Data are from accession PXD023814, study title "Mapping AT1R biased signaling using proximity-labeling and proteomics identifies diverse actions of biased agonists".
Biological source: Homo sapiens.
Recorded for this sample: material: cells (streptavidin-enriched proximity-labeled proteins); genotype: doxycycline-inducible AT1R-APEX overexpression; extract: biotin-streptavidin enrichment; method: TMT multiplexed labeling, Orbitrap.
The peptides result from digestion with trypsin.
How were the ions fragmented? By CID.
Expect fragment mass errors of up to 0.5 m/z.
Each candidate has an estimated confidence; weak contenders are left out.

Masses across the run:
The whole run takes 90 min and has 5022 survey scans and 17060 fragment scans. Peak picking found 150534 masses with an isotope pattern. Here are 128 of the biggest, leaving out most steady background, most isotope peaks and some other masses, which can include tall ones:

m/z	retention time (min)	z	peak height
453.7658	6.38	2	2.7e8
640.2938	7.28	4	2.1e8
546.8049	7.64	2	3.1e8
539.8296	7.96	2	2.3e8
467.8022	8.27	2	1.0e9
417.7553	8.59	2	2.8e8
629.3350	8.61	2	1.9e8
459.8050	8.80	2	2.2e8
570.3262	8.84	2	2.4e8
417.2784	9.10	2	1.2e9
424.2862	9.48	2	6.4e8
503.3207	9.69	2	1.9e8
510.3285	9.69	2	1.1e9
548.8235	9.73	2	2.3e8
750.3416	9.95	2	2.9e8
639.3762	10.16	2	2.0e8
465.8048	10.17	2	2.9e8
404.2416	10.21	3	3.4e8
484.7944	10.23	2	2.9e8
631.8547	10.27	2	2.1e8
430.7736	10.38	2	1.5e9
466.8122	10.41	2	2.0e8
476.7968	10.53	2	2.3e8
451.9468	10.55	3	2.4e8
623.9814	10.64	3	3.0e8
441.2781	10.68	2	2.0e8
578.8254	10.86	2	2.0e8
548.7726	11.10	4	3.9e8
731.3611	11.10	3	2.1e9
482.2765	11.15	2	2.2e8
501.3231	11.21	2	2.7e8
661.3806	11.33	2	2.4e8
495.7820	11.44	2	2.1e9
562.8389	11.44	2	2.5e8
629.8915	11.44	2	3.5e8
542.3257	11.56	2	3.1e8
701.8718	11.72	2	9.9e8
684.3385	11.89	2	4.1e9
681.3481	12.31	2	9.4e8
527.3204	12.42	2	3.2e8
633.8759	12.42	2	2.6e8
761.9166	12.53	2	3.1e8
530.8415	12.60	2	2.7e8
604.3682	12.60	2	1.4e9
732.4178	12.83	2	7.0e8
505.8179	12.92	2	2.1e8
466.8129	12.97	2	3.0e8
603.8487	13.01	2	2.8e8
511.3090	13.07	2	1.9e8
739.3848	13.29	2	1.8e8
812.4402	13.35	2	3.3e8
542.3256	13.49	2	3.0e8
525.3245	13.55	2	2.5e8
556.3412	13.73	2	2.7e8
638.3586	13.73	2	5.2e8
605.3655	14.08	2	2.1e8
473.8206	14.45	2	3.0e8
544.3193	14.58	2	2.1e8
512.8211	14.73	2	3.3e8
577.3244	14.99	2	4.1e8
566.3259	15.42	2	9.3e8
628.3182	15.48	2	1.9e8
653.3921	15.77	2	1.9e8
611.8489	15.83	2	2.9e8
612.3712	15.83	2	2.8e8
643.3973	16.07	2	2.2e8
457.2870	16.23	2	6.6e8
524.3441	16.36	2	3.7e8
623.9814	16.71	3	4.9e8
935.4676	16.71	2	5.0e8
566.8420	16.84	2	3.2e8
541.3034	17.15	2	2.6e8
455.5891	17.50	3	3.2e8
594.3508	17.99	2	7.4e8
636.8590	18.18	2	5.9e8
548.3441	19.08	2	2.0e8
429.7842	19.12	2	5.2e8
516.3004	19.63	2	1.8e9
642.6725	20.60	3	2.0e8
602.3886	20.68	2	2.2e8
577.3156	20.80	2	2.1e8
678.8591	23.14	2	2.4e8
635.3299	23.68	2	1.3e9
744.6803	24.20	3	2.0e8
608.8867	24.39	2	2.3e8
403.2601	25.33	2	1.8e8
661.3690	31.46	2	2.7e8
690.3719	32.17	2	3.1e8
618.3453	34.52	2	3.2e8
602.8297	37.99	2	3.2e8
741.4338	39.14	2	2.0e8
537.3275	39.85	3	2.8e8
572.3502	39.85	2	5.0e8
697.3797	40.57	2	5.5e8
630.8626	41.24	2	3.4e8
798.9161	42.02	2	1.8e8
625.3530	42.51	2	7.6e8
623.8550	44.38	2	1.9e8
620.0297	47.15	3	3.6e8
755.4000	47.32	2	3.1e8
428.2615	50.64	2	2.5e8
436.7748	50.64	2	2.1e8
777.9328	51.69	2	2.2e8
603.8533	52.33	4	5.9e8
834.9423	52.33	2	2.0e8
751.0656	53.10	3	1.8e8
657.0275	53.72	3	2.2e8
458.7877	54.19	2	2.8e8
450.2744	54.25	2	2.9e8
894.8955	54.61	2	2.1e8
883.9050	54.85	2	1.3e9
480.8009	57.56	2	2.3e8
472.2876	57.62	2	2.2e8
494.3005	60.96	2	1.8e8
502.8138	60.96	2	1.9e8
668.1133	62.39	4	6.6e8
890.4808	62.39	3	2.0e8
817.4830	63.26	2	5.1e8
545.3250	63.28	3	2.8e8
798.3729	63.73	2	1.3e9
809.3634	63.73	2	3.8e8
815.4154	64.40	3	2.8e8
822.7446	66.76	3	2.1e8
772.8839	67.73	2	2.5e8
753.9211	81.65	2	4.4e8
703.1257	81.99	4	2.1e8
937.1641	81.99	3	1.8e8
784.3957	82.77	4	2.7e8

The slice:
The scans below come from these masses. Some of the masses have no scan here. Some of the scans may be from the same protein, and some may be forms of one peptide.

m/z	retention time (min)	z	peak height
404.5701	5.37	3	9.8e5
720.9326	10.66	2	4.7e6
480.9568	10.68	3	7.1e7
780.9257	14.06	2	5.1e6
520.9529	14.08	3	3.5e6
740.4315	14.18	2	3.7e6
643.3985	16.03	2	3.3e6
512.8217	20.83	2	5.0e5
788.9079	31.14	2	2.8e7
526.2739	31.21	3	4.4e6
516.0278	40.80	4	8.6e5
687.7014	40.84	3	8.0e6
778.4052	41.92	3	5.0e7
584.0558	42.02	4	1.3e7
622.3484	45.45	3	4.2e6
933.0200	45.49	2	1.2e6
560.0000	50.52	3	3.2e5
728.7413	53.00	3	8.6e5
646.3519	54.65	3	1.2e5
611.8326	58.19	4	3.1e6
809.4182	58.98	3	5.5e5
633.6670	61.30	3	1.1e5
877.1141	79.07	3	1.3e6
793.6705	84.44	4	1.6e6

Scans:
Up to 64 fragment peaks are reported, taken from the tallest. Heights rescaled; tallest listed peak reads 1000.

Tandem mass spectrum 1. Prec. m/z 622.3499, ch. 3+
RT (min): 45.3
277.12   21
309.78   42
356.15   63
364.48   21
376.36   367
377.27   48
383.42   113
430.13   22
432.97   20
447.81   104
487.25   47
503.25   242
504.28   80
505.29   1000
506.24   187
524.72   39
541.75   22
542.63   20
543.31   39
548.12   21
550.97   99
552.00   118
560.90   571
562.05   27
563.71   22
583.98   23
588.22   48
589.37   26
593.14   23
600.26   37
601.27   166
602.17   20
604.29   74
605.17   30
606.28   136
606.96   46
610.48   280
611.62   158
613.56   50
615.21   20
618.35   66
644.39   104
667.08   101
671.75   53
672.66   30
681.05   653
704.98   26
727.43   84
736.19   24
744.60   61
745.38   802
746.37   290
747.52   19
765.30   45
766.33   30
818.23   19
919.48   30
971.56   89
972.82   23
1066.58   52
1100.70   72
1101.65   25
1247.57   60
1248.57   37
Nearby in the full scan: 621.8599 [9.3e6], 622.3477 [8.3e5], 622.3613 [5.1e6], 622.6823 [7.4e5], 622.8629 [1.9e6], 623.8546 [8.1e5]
Possible identities:
1) [TMT6plex]-LSITTPEEM[Oxidation]IEK[TMT6plex] - near certain
From: Coxsackievirus and adenovirus receptor (CXADR, P78310)
Matched peaks:
309.78  y3++
376.36  y1
377.27  y1 isotope
383.42  y4++
430.13  b2
447.81  y5++
487.25  y2-H2O
503.25  y6-H2O++
505.29  y2
506.24  y2 isotope
541.75  b8-H2O++
543.31  b3
550.97  b8++
552.00  y7-H2O++
560.90  y7++
601.27  y3-NH3
602.17  y3-NH3 isotope
618.35  y3
644.39  b4
681.05  b10++
727.43  b5-H2O
745.38  b11++ or b5
765.30  y4
971.56  b7
1100.70  b8
1101.65  b8 isotope
1247.57  b9
1248.57  b9 isotope

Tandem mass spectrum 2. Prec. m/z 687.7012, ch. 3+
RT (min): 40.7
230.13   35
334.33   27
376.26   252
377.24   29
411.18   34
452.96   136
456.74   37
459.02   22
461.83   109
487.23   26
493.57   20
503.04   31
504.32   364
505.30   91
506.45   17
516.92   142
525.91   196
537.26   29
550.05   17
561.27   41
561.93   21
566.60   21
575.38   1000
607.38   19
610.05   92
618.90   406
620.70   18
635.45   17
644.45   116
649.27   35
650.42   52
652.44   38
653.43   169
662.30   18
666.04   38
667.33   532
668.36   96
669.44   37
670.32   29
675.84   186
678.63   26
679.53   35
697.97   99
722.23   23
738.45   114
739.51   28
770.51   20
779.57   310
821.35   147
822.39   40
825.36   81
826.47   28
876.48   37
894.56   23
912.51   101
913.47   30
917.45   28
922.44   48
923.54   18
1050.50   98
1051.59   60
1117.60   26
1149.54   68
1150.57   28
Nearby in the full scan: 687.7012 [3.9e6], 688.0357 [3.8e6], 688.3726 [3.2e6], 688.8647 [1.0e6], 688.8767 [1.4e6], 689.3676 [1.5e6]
Possible identities:
1) [TMT6plex]-TFEDVTQVSSAYQK[TMT6plex] - near certain
From: Src substrate cortactin (CTTN, Q14247)
Matched peaks:
334.33  y3++
376.26  y1
377.24  y1 isotope
456.74  y6++
461.83  b6++
487.23  y2-NH3
504.32  y2
505.30  y2 isotope
516.92  b7-H2O++
525.91  b7++
561.27  y8-H2O++
575.38  b8++
607.38  b3
610.05  b9-H2O++
618.90  b9++
650.42  y3-NH3
653.43  b10-H2O++
667.33  y3
668.36  y3 isotope
697.97  b11++
722.23  b4
738.45  y4
739.51  y4 isotope
779.57  b12++
821.35  b5
822.39  b5 isotope
825.36  y5
826.47  y5 isotope
912.51  y6
913.47  y6 isotope
922.44  b6
923.54  b6 isotope
1050.50  b7
1051.59  b7 isotope
1149.54  b8
1150.57  b8 isotope

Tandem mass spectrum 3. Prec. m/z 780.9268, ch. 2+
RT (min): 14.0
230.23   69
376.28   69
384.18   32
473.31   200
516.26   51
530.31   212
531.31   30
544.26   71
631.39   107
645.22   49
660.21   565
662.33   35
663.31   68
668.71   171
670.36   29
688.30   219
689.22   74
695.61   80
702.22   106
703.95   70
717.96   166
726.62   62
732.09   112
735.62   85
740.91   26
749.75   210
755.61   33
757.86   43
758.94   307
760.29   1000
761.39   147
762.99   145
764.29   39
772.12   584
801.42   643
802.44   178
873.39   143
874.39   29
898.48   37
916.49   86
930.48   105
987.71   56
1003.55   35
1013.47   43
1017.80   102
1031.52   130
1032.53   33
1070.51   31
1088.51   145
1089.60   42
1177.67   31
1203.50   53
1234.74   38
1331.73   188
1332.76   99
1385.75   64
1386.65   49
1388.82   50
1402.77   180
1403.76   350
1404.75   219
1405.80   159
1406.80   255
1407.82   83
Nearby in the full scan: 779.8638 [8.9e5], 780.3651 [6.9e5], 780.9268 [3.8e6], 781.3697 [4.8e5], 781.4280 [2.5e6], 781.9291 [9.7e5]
Possible identities:
1) [TMT6plex]-PGC[Carbamidomethyl]TDLGTGPK[TMT6plex] - near certain
From: LIM domain-containing protein 1 (LIMD1, Q9UGP4)
Matched peaks:
376.28  y1
384.18  b2
473.31  y2
516.26  a3
530.31  y3
531.31  y3 isotope
544.26  b3
631.39  y4
645.22  b4
670.36  y5-H2O
688.30  y5
689.22  y5 isotope
760.29  b5
761.39  b5 isotope
772.12  parent-H2O++
801.42  y6
802.44  y6 isotope
873.39  b6
874.39  b6 isotope
898.48  y7-H2O
916.49  y7
930.48  b7
1003.55  a8
1013.47  b8-H2O
1031.52  b8
1032.53  b8 isotope
1070.51  b9-H2O
1088.51  b9
1089.60  b9 isotope
1177.67  y9
1234.74  y10

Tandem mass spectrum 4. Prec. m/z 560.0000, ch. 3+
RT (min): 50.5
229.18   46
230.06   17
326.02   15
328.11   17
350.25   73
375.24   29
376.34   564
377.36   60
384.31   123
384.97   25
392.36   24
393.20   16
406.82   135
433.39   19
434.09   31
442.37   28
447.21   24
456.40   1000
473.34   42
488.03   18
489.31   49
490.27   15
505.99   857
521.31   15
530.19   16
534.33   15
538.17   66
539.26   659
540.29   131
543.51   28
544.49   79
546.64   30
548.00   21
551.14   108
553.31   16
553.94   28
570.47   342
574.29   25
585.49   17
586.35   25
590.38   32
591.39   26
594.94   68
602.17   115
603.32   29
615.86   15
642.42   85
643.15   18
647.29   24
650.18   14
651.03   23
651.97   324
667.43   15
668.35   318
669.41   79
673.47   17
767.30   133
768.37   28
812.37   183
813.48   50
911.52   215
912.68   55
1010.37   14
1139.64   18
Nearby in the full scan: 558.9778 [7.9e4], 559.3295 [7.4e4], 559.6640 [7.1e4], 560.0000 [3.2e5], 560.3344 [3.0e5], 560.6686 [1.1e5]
Possible identities:
1) [TMT6plex]-SADVPLVVEYK[TMT6plex] - near certain
From: Proliferating cell nuclear antigen (PCNA, P12004)
Matched peaks:
350.25  b5++
376.34  y1
377.36  y1 isotope
384.31  y4++
406.82  b6++
447.21  b7-H2O++
456.40  b7++
505.99  b8++
539.26  y2
540.29  y2 isotope
570.47  b9++
574.29  a4
602.17  b4
603.32  b4 isotope
651.97  b10++
668.35  y3
669.41  y3 isotope
767.30  y4
768.37  y4 isotope
812.37  b6
813.48  b6 isotope
911.52  b7
912.68  b7 isotope

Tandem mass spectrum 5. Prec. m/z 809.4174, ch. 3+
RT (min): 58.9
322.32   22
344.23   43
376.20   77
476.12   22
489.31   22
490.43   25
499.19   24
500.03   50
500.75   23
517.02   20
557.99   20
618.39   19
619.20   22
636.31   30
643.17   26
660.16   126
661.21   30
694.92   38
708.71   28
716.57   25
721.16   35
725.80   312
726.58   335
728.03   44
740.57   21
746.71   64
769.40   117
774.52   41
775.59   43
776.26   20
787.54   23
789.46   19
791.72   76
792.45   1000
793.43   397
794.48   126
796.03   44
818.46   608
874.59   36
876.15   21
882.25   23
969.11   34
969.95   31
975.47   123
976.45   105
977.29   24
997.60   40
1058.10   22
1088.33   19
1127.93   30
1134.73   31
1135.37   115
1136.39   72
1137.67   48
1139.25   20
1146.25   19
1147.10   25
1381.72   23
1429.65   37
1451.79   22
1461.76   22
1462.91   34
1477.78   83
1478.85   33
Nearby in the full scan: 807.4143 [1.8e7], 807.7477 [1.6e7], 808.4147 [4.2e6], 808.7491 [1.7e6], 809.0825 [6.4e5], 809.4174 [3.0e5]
Possible identities:
1) [TMT6plex]-NFWDPSPQLDTQQEIK[TMT6plex] with a sodium ion in place of a proton (+21.982 Da); the site is not settled - very likely
From: WD repeat-containing protein 41 (WDR41, Q9HAD4)
Matched peaks:
344.23  b1
376.20  y1
489.31  y2
618.39  y3
660.16  b3-NH3
661.21  b3-NH3 isotope
725.80  y10++
726.58  b10++
769.40  y11++
792.45  b4
793.43  b4 isotope
874.59  y5
975.47  y6
1451.79  b10

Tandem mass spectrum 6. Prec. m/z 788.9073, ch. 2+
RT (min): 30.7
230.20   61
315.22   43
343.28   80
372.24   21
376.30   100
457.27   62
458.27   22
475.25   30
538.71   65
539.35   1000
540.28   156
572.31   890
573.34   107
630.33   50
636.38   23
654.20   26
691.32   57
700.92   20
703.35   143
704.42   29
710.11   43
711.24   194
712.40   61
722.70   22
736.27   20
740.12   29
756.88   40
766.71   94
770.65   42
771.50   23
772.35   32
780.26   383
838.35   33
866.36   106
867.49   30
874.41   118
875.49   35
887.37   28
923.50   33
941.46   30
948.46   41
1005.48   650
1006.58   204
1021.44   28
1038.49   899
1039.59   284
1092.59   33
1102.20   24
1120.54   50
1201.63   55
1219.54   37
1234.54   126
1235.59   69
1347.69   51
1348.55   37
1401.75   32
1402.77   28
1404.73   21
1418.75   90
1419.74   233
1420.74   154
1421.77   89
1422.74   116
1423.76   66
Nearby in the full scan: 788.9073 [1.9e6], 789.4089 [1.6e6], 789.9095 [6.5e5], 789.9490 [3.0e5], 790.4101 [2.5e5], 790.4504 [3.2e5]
Possible identities:
1) [TMT6plex]-LNDMYGDYK[TMT6plex] - near certain
From: Monocarboxylate transporter 1 (SLC16A1, P53985)
Matched peaks:
315.22  a1
343.28  b1
376.30  y1
457.27  b2
458.27  b2 isotope
539.35  y2
540.28  y2 isotope
572.31  b3
573.34  b3 isotope
636.38  y3-H2O
654.20  y3
703.35  b4
704.42  b4 isotope
711.24  y4
712.40  y4 isotope
780.26  parent-H2O++
866.36  b5
867.49  b5 isotope
874.41  y5
875.49  y5 isotope
923.50  b6
1005.48  y6
1006.58  y6 isotope
1021.44  b7-NH3
1038.49  b7
1039.59  b7 isotope
1120.54  y7
1201.63  b8
1234.54  y8
1235.59  y8 isotope

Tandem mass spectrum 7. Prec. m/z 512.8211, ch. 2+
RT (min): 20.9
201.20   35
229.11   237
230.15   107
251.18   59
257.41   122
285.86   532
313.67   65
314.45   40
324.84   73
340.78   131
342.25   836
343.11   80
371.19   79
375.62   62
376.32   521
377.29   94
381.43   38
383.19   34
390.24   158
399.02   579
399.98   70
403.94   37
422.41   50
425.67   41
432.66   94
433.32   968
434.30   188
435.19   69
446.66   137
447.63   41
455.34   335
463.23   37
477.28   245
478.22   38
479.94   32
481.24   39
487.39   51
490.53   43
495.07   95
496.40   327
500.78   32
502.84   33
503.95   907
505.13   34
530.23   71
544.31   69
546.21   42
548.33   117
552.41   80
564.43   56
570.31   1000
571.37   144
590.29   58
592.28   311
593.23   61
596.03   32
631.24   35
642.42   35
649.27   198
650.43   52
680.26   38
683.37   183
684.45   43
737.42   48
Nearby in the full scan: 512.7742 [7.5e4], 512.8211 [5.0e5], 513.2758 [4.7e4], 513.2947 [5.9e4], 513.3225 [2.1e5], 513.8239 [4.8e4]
Possible identities:
1) VELIHGK[TMT6plex] - near certain
From: Cytoskeleton-associated protein 5 (CKAP5, Q14008)
Matched peaks:
201.20  a2
229.11  b2
342.25  b3
376.32  y1
377.29  y1 isotope
399.02  y5++
433.32  y2
434.30  y2 isotope
455.34  b4
503.95  parent-H2O++
570.31  y3
571.37  y3 isotope
592.28  b5
593.23  b5 isotope
649.27  b6
650.43  b6 isotope
683.37  y4
684.45  y4 isotope

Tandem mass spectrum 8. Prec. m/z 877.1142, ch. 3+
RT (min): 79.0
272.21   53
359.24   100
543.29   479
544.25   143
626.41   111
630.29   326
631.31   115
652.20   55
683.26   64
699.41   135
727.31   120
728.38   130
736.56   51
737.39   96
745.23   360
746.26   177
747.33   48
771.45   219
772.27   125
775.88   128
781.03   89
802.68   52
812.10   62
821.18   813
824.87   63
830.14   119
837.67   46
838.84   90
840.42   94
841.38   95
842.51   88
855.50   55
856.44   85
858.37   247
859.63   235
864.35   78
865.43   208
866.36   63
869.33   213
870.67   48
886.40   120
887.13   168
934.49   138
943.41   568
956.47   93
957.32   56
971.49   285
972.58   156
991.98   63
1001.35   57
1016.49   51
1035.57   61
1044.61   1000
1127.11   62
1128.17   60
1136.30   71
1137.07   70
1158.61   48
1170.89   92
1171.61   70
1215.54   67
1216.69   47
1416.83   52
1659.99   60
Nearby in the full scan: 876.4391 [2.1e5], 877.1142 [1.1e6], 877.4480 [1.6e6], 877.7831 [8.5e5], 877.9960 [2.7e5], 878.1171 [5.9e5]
Possible identities:
1) [TMT6plex]-EGPLGWSSDGSLGSVLLDSPSSPR - near certain
From: LIM domain-containing protein 1 (LIMD1, Q9UGP4)
Matched peaks:
359.24  y3 or b1
543.29  y5
544.25  y5 isotope
626.41  b4
630.29  y6
631.31  y6 isotope
683.26  b5
727.31  y7-H2O or y15-H2O++
736.56  y15++
745.23  y7
746.26  y7 isotope
771.45  b14-H2O++
821.18  b15-H2O++
830.14  b15++
837.67  y17++
840.42  y8-H2O
841.38  y8-NH3
858.37  y8
869.33  b6
886.40  b16++
934.49  b17-H2O++ or b17-NH3++
943.41  b17++
956.47  b7
957.32  b7 isotope
971.49  y9
972.58  y9 isotope
1158.61  b9
1215.54  b10
1216.69  b10 isotope

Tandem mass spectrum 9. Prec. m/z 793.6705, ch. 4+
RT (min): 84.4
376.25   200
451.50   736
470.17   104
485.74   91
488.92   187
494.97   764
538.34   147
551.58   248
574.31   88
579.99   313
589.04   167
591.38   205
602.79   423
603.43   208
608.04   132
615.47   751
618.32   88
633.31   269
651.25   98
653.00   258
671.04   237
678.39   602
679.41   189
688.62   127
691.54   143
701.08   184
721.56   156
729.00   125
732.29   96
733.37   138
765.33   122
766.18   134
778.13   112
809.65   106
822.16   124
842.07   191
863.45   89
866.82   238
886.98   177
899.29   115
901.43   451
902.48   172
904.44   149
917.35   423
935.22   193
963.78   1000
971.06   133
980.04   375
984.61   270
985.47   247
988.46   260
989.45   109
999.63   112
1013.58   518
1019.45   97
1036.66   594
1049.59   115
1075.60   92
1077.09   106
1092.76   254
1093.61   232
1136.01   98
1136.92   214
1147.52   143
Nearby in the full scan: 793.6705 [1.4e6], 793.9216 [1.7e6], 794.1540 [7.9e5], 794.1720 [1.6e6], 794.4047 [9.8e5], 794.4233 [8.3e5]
Possible identities:
1) [TMT6plex]-FTLSPEDQGPLDIEWLISPADNQK[TMT6plex] - near certain
From: Coxsackievirus and adenovirus receptor (CXADR, P78310)
Matched peaks:
376.25  y1
451.50  y6++
494.97  y7++
591.38  b3
608.04  y9++
618.32  y3
678.39  b4
679.41  b4 isotope
701.08  y10++
733.37  y4
765.33  b12++ or y11++
822.16  y12++ or b13++
901.43  y6
902.48  y6 isotope
904.44  b6
984.61  y15++
988.46  y7
989.45  y7 isotope
1019.45  b7
1077.09  y17++
1092.76  b17++
1136.01  b18++
1147.52  b8

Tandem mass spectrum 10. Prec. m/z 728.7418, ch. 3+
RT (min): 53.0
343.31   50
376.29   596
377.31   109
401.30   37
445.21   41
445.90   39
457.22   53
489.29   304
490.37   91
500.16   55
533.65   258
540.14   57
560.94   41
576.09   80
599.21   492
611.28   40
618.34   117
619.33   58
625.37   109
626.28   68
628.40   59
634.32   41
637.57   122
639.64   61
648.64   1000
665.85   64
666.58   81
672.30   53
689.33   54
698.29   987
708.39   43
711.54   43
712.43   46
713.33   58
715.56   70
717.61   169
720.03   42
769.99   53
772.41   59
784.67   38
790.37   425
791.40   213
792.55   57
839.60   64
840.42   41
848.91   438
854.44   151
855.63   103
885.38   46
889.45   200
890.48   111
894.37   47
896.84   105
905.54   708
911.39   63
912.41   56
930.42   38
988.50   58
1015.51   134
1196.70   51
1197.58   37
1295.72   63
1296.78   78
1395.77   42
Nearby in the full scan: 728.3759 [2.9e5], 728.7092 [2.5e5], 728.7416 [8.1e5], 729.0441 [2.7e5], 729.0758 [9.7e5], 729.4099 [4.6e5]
Possible identities:
1) [TMT6plex]-IGGPATQGPGMVVGDELK[TMT6plex] - near certain
From: Protein transport protein Sec23A (SEC23A, Q15436)
Matched peaks:
343.31  b1
376.29  y1
377.31  y1 isotope
445.21  y6++
457.22  b3
489.29  y2
490.37  y2 isotope
533.65  b10++
599.21  b11++
618.34  y3
619.33  y3 isotope
625.37  b5
637.57  y10++
648.64  b12++
665.85  y11++
698.29  b13++
708.39  b6-H2O
717.61  b14-H2O++
772.41  y5-H2O
790.37  y5
791.40  y5 isotope
848.91  b16++
854.44  b7
855.63  b7 isotope
889.45  y6
890.48  y6 isotope
911.39  b8
988.50  y7
1196.70  b11
1197.58  b11 isotope
1295.72  b12

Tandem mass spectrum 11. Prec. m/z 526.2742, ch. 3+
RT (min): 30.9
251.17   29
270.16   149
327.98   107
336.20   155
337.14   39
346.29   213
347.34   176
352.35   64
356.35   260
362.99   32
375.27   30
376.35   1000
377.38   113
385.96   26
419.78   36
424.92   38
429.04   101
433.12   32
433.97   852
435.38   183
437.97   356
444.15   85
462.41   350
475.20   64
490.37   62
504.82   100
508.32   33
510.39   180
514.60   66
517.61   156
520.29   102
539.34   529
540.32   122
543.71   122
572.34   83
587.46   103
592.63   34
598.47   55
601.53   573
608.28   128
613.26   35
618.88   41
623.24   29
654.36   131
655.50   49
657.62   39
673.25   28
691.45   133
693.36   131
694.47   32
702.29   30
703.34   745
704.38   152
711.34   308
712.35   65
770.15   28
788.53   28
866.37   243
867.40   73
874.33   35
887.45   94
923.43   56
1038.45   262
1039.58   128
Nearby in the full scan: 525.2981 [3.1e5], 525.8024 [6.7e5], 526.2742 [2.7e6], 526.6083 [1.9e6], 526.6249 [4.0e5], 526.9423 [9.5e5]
The same neutral mass as scan 6, at another charge and at about the same time. The peaks in common include that scan's b5, b6, b7, y1, y2, y3, y4 and y5.
Possible identities:
1) [TMT6plex]-LNDMYGDYK[TMT6plex] - near certain
From: Monocarboxylate transporter 1 (SLC16A1, P53985)
Matched peaks:
270.16  y2++
352.35  b4++
356.35  y4++
376.35  y1
377.38  y1 isotope
433.97  b5++
437.97  y5++
462.41  b6++
539.34  y2
540.32  y2 isotope
572.34  b3
601.53  b8++
654.36  y3
655.50  y3 isotope
693.36  y4-H2O
694.47  y4-H2O isotope
703.34  b4
704.38  b4 isotope
711.34  y4
712.35  y4 isotope
866.37  b5
867.40  b5 isotope
874.33  y5
923.43  b6
1038.45  b7
1039.58  b7 isotope

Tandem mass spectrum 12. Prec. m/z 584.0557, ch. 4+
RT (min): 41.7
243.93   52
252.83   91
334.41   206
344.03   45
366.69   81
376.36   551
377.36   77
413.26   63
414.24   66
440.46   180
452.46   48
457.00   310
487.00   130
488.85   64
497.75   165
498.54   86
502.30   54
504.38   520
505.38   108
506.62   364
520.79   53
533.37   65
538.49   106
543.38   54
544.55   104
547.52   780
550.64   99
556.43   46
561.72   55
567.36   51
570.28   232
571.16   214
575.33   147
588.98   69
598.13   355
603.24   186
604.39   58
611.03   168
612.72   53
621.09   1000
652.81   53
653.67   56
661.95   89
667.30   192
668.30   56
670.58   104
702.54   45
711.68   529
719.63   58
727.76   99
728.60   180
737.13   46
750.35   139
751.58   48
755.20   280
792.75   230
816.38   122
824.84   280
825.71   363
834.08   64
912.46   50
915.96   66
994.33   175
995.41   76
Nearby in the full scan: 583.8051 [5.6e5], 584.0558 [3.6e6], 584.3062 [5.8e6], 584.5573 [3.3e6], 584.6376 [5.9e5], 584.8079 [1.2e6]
Relative to scan 2, the neutral mass is about 272.11 Da heavier. Recurring here: that scan's y1, y2, y3, y3++, y5, y6 and y6++. Moved by the same mass, divided by the ion's charge: scan 2's b4 to 994.33 (b7 here), b6++ to 598.13 (b9++ here), b8++ to 711.68 (b11++ here), b9++ to 755.20 (b12++ here), b11++ to 834.08 (b14++ here).
Possible identities:
1) [TMT6plex]-NASTFEDVTQVSSAYQK[TMT6plex] - near certain
From: Src substrate cortactin (CTTN, Q14247)
Matched peaks:
252.83  y2++
334.41  y3++
344.03  b1
376.36  y1
377.36  y1 isotope
413.26  y5++
457.00  y6++
502.30  b3
504.38  y2
505.38  y2 isotope
506.62  y7++
538.49  b8-H2O++
547.52  b8++
570.28  y8++
575.33  a4
598.13  b9++
603.24  b4
604.39  b4 isotope
621.09  y9++
652.81  b10-H2O++
667.30  y3
668.30  y3 isotope
670.58  y10++
711.68  b11++
727.76  y11++
750.35  b5
755.20  b12++
792.75  y12++
824.84  b14-H2O++
825.71  y5
834.08  b14++
912.46  y6
994.33  b7

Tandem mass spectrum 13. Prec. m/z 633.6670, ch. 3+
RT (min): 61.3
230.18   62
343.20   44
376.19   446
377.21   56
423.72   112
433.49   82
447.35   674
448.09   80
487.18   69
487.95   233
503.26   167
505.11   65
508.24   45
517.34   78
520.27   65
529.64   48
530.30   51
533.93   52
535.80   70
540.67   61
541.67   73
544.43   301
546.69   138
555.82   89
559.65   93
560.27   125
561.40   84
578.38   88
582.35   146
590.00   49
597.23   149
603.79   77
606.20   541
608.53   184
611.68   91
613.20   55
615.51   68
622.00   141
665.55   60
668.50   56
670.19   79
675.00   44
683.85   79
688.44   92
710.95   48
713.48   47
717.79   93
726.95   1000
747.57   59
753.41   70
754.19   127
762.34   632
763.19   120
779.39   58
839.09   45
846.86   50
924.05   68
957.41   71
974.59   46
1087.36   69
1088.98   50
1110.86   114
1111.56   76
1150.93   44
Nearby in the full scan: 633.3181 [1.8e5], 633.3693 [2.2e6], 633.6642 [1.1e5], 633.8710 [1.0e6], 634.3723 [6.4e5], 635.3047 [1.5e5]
Possible identities:
1) [TMT6plex]-DDDFTTWTQLAK[TMT6plex] - near certain
From: Protein O-linked-mannose beta-1,2-N-acetylglucosaminyltransferase 1 (POMGNT1, Q8WZA1)
Matched peaks:
376.19  y1
377.21  y1 isotope
447.35  y2
546.69  b7-H2O++
555.82  b7++
560.27  y3
597.23  b8-H2O++
606.20  b8++
688.44  y4
717.79  b10-H2O++
726.95  b10++
762.34  b11++

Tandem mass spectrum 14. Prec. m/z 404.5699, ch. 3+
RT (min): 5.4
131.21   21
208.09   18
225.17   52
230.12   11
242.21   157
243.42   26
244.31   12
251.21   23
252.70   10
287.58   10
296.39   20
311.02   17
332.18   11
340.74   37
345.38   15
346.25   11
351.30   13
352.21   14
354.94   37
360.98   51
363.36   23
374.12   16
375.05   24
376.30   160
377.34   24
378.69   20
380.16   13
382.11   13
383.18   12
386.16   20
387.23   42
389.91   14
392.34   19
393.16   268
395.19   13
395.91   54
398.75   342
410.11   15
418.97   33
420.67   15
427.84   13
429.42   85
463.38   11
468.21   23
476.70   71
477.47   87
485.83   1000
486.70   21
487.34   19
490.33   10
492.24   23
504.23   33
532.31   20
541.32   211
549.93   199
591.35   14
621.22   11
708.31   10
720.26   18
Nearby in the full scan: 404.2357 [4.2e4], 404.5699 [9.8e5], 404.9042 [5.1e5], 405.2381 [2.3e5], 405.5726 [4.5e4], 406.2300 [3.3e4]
Possible identities:
1) LQLHESQK[TMT6plex] - near certain
From: Src substrate cortactin (CTTN, Q14247)
Matched peaks:
225.17  b2-NH3
242.21  b2
296.39  y3++
376.30  y1
377.34  y1 isotope
398.75  parent-H2O+++
418.97  b7++
429.42  y5++
485.83  y6++
492.24  b4
504.23  y2
549.93  y7++

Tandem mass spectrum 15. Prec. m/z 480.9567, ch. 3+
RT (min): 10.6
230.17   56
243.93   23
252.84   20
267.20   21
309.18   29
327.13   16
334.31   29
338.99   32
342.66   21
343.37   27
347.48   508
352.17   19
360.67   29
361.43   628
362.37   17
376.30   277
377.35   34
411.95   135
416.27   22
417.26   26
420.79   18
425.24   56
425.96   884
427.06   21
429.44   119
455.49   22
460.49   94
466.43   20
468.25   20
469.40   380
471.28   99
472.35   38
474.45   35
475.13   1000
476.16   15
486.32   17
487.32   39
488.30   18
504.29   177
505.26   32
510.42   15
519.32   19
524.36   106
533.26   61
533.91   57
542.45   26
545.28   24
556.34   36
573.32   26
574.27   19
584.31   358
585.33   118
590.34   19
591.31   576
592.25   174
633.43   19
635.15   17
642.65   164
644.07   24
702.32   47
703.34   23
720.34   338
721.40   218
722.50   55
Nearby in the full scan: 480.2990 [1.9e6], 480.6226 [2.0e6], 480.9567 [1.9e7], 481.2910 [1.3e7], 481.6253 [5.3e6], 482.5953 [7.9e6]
Relative to scan 14, the neutral mass is about 229.16 Da heavier. Recurring here: scan 14's y1, y2 and y5++. Shifted by that mass, divided by the ion's charge: that scan's b2 to 471.28, b7++ to 533.26.
Possible identities:
1) [TMT6plex]-LQLHESQK[TMT6plex] - near certain
From: Src substrate cortactin (CTTN, Q14247)
Matched peaks:
360.67  y4++
361.43  b4++
376.30  y1
377.35  y1 isotope
425.96  b5++
429.44  y5++
460.49  b6-H2O++
469.40  b6++
471.28  b2
472.35  b2 isotope
475.13  parent-H2O+++
504.29  y2
505.26  y2 isotope
524.36  b7-H2O++
533.26  b7++
556.34  a3
573.32  y3-H2O
584.31  b3
585.33  b3 isotope
591.31  y3
592.25  y3 isotope
720.34  y4

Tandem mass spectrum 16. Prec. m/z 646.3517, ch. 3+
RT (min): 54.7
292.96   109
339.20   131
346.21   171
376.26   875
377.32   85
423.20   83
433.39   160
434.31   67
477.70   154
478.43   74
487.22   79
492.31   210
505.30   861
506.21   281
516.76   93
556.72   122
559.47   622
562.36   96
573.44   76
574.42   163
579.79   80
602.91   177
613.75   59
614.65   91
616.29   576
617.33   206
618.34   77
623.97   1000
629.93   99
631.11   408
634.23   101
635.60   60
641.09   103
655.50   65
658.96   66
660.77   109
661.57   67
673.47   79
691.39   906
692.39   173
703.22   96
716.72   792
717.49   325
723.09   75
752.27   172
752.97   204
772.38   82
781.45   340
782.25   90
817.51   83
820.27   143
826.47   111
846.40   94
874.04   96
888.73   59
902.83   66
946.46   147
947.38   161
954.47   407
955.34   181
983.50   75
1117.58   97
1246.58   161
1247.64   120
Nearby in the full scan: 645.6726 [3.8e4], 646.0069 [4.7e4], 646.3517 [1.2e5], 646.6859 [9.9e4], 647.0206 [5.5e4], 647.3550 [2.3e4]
Possible identities:
1) [TMT6plex]-EGSLPLQYEWQ[Deamidated]K[TMT6plex] - near certain
From: Coxsackievirus and adenovirus receptor (CXADR, P78310)
Matched peaks:
346.21  y3++
376.26  y1
377.32  y1 isotope
477.70  b7++
487.22  y2-H2O
492.31  y5++
505.30  y2
506.21  y2 isotope
556.72  y6++
559.47  b8++
616.29  b4
617.33  b4 isotope
623.97  b9++
673.47  y3-H2O
691.39  y3
692.39  y3 isotope
716.72  b10++
772.38  b11-H2O++
781.45  b11++
820.27  y4
826.47  b6
954.47  b7
955.34  b7 isotope
983.50  y5
1117.58  b8
1246.58  b9
1247.64  b9 isotope

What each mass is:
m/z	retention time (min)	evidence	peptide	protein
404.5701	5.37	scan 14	LQLHESQK[TMT6plex]	CTTN
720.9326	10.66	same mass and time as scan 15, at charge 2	[TMT6plex]-LQLHESQK[TMT6plex]	CTTN
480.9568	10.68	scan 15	[TMT6plex]-LQLHESQK[TMT6plex]	CTTN
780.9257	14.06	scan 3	[TMT6plex]-PGC[Carbamidomethyl]TDLGTGPK[TMT6plex]	LIMD1
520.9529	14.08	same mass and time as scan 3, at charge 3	[TMT6plex]-PGC[Carbamidomethyl]TDLGTGPK[TMT6plex]	LIMD1
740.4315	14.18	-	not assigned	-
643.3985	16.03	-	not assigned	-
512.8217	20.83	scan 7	VELIHGK[TMT6plex]	CKAP5
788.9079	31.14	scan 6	[TMT6plex]-LNDMYGDYK[TMT6plex]	SLC16A1
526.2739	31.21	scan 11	[TMT6plex]-LNDMYGDYK[TMT6plex]	SLC16A1
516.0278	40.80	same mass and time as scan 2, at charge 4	[TMT6plex]-TFEDVTQVSSAYQK[TMT6plex]	CTTN
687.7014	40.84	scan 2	[TMT6plex]-TFEDVTQVSSAYQK[TMT6plex]	CTTN
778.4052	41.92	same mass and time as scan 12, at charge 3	[TMT6plex]-NASTFEDVTQVSSAYQK[TMT6plex]	CTTN
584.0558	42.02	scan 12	[TMT6plex]-NASTFEDVTQVSSAYQK[TMT6plex]	CTTN
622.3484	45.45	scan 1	[TMT6plex]-LSITTPEEM[Oxidation]IEK[TMT6plex]	CXADR
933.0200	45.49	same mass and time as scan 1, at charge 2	[TMT6plex]-LSITTPEEM[Oxidation]IEK[TMT6plex]	CXADR
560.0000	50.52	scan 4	[TMT6plex]-SADVPLVVEYK[TMT6plex]	PCNA
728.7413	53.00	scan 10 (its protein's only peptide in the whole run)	[TMT6plex]-IGGPATQGPGMVVGDELK[TMT6plex]	SEC23A (rests on one peptide)
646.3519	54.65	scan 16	[TMT6plex]-EGSLPLQYEWQ[Deamidated]K[TMT6plex]	CXADR
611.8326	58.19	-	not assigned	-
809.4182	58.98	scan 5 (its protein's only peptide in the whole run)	[TMT6plex]-NFWDPSPQLDTQQEIK[TMT6plex], carrying a sodium ion in place of a proton (+21.982 Da) at an undetermined site	WDR41 (rests on one peptide)
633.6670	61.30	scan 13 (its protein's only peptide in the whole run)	[TMT6plex]-DDDFTTWTQLAK[TMT6plex]	POMGNT1 (rests on one peptide)
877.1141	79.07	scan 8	[TMT6plex]-EGPLGWSSDGSLGSVLLDSPSSPR	LIMD1
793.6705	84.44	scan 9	[TMT6plex]-FTLSPEDQGPLDIEWLISPADNQK[TMT6plex]	CXADR

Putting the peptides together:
- Scans 1, 9 and 16: 3 peptides of Coxsackievirus and adenovirus receptor (CXADR, P78310). These scans cover residues 20-31, 43-66 and 166-177 of its 365 residues.
- Scans 2, 12, 14 and 15: 3 peptides of Src substrate cortactin (CTTN, Q14247). These scans cover residues 256-263 and 320-336 of its 550 residues.
- Scans 3 and 8: 2 peptides of LIM domain-containing protein 1 (LIMD1, Q9UGP4). These scans cover residues 372-382 and 403-426 of its 676 residues.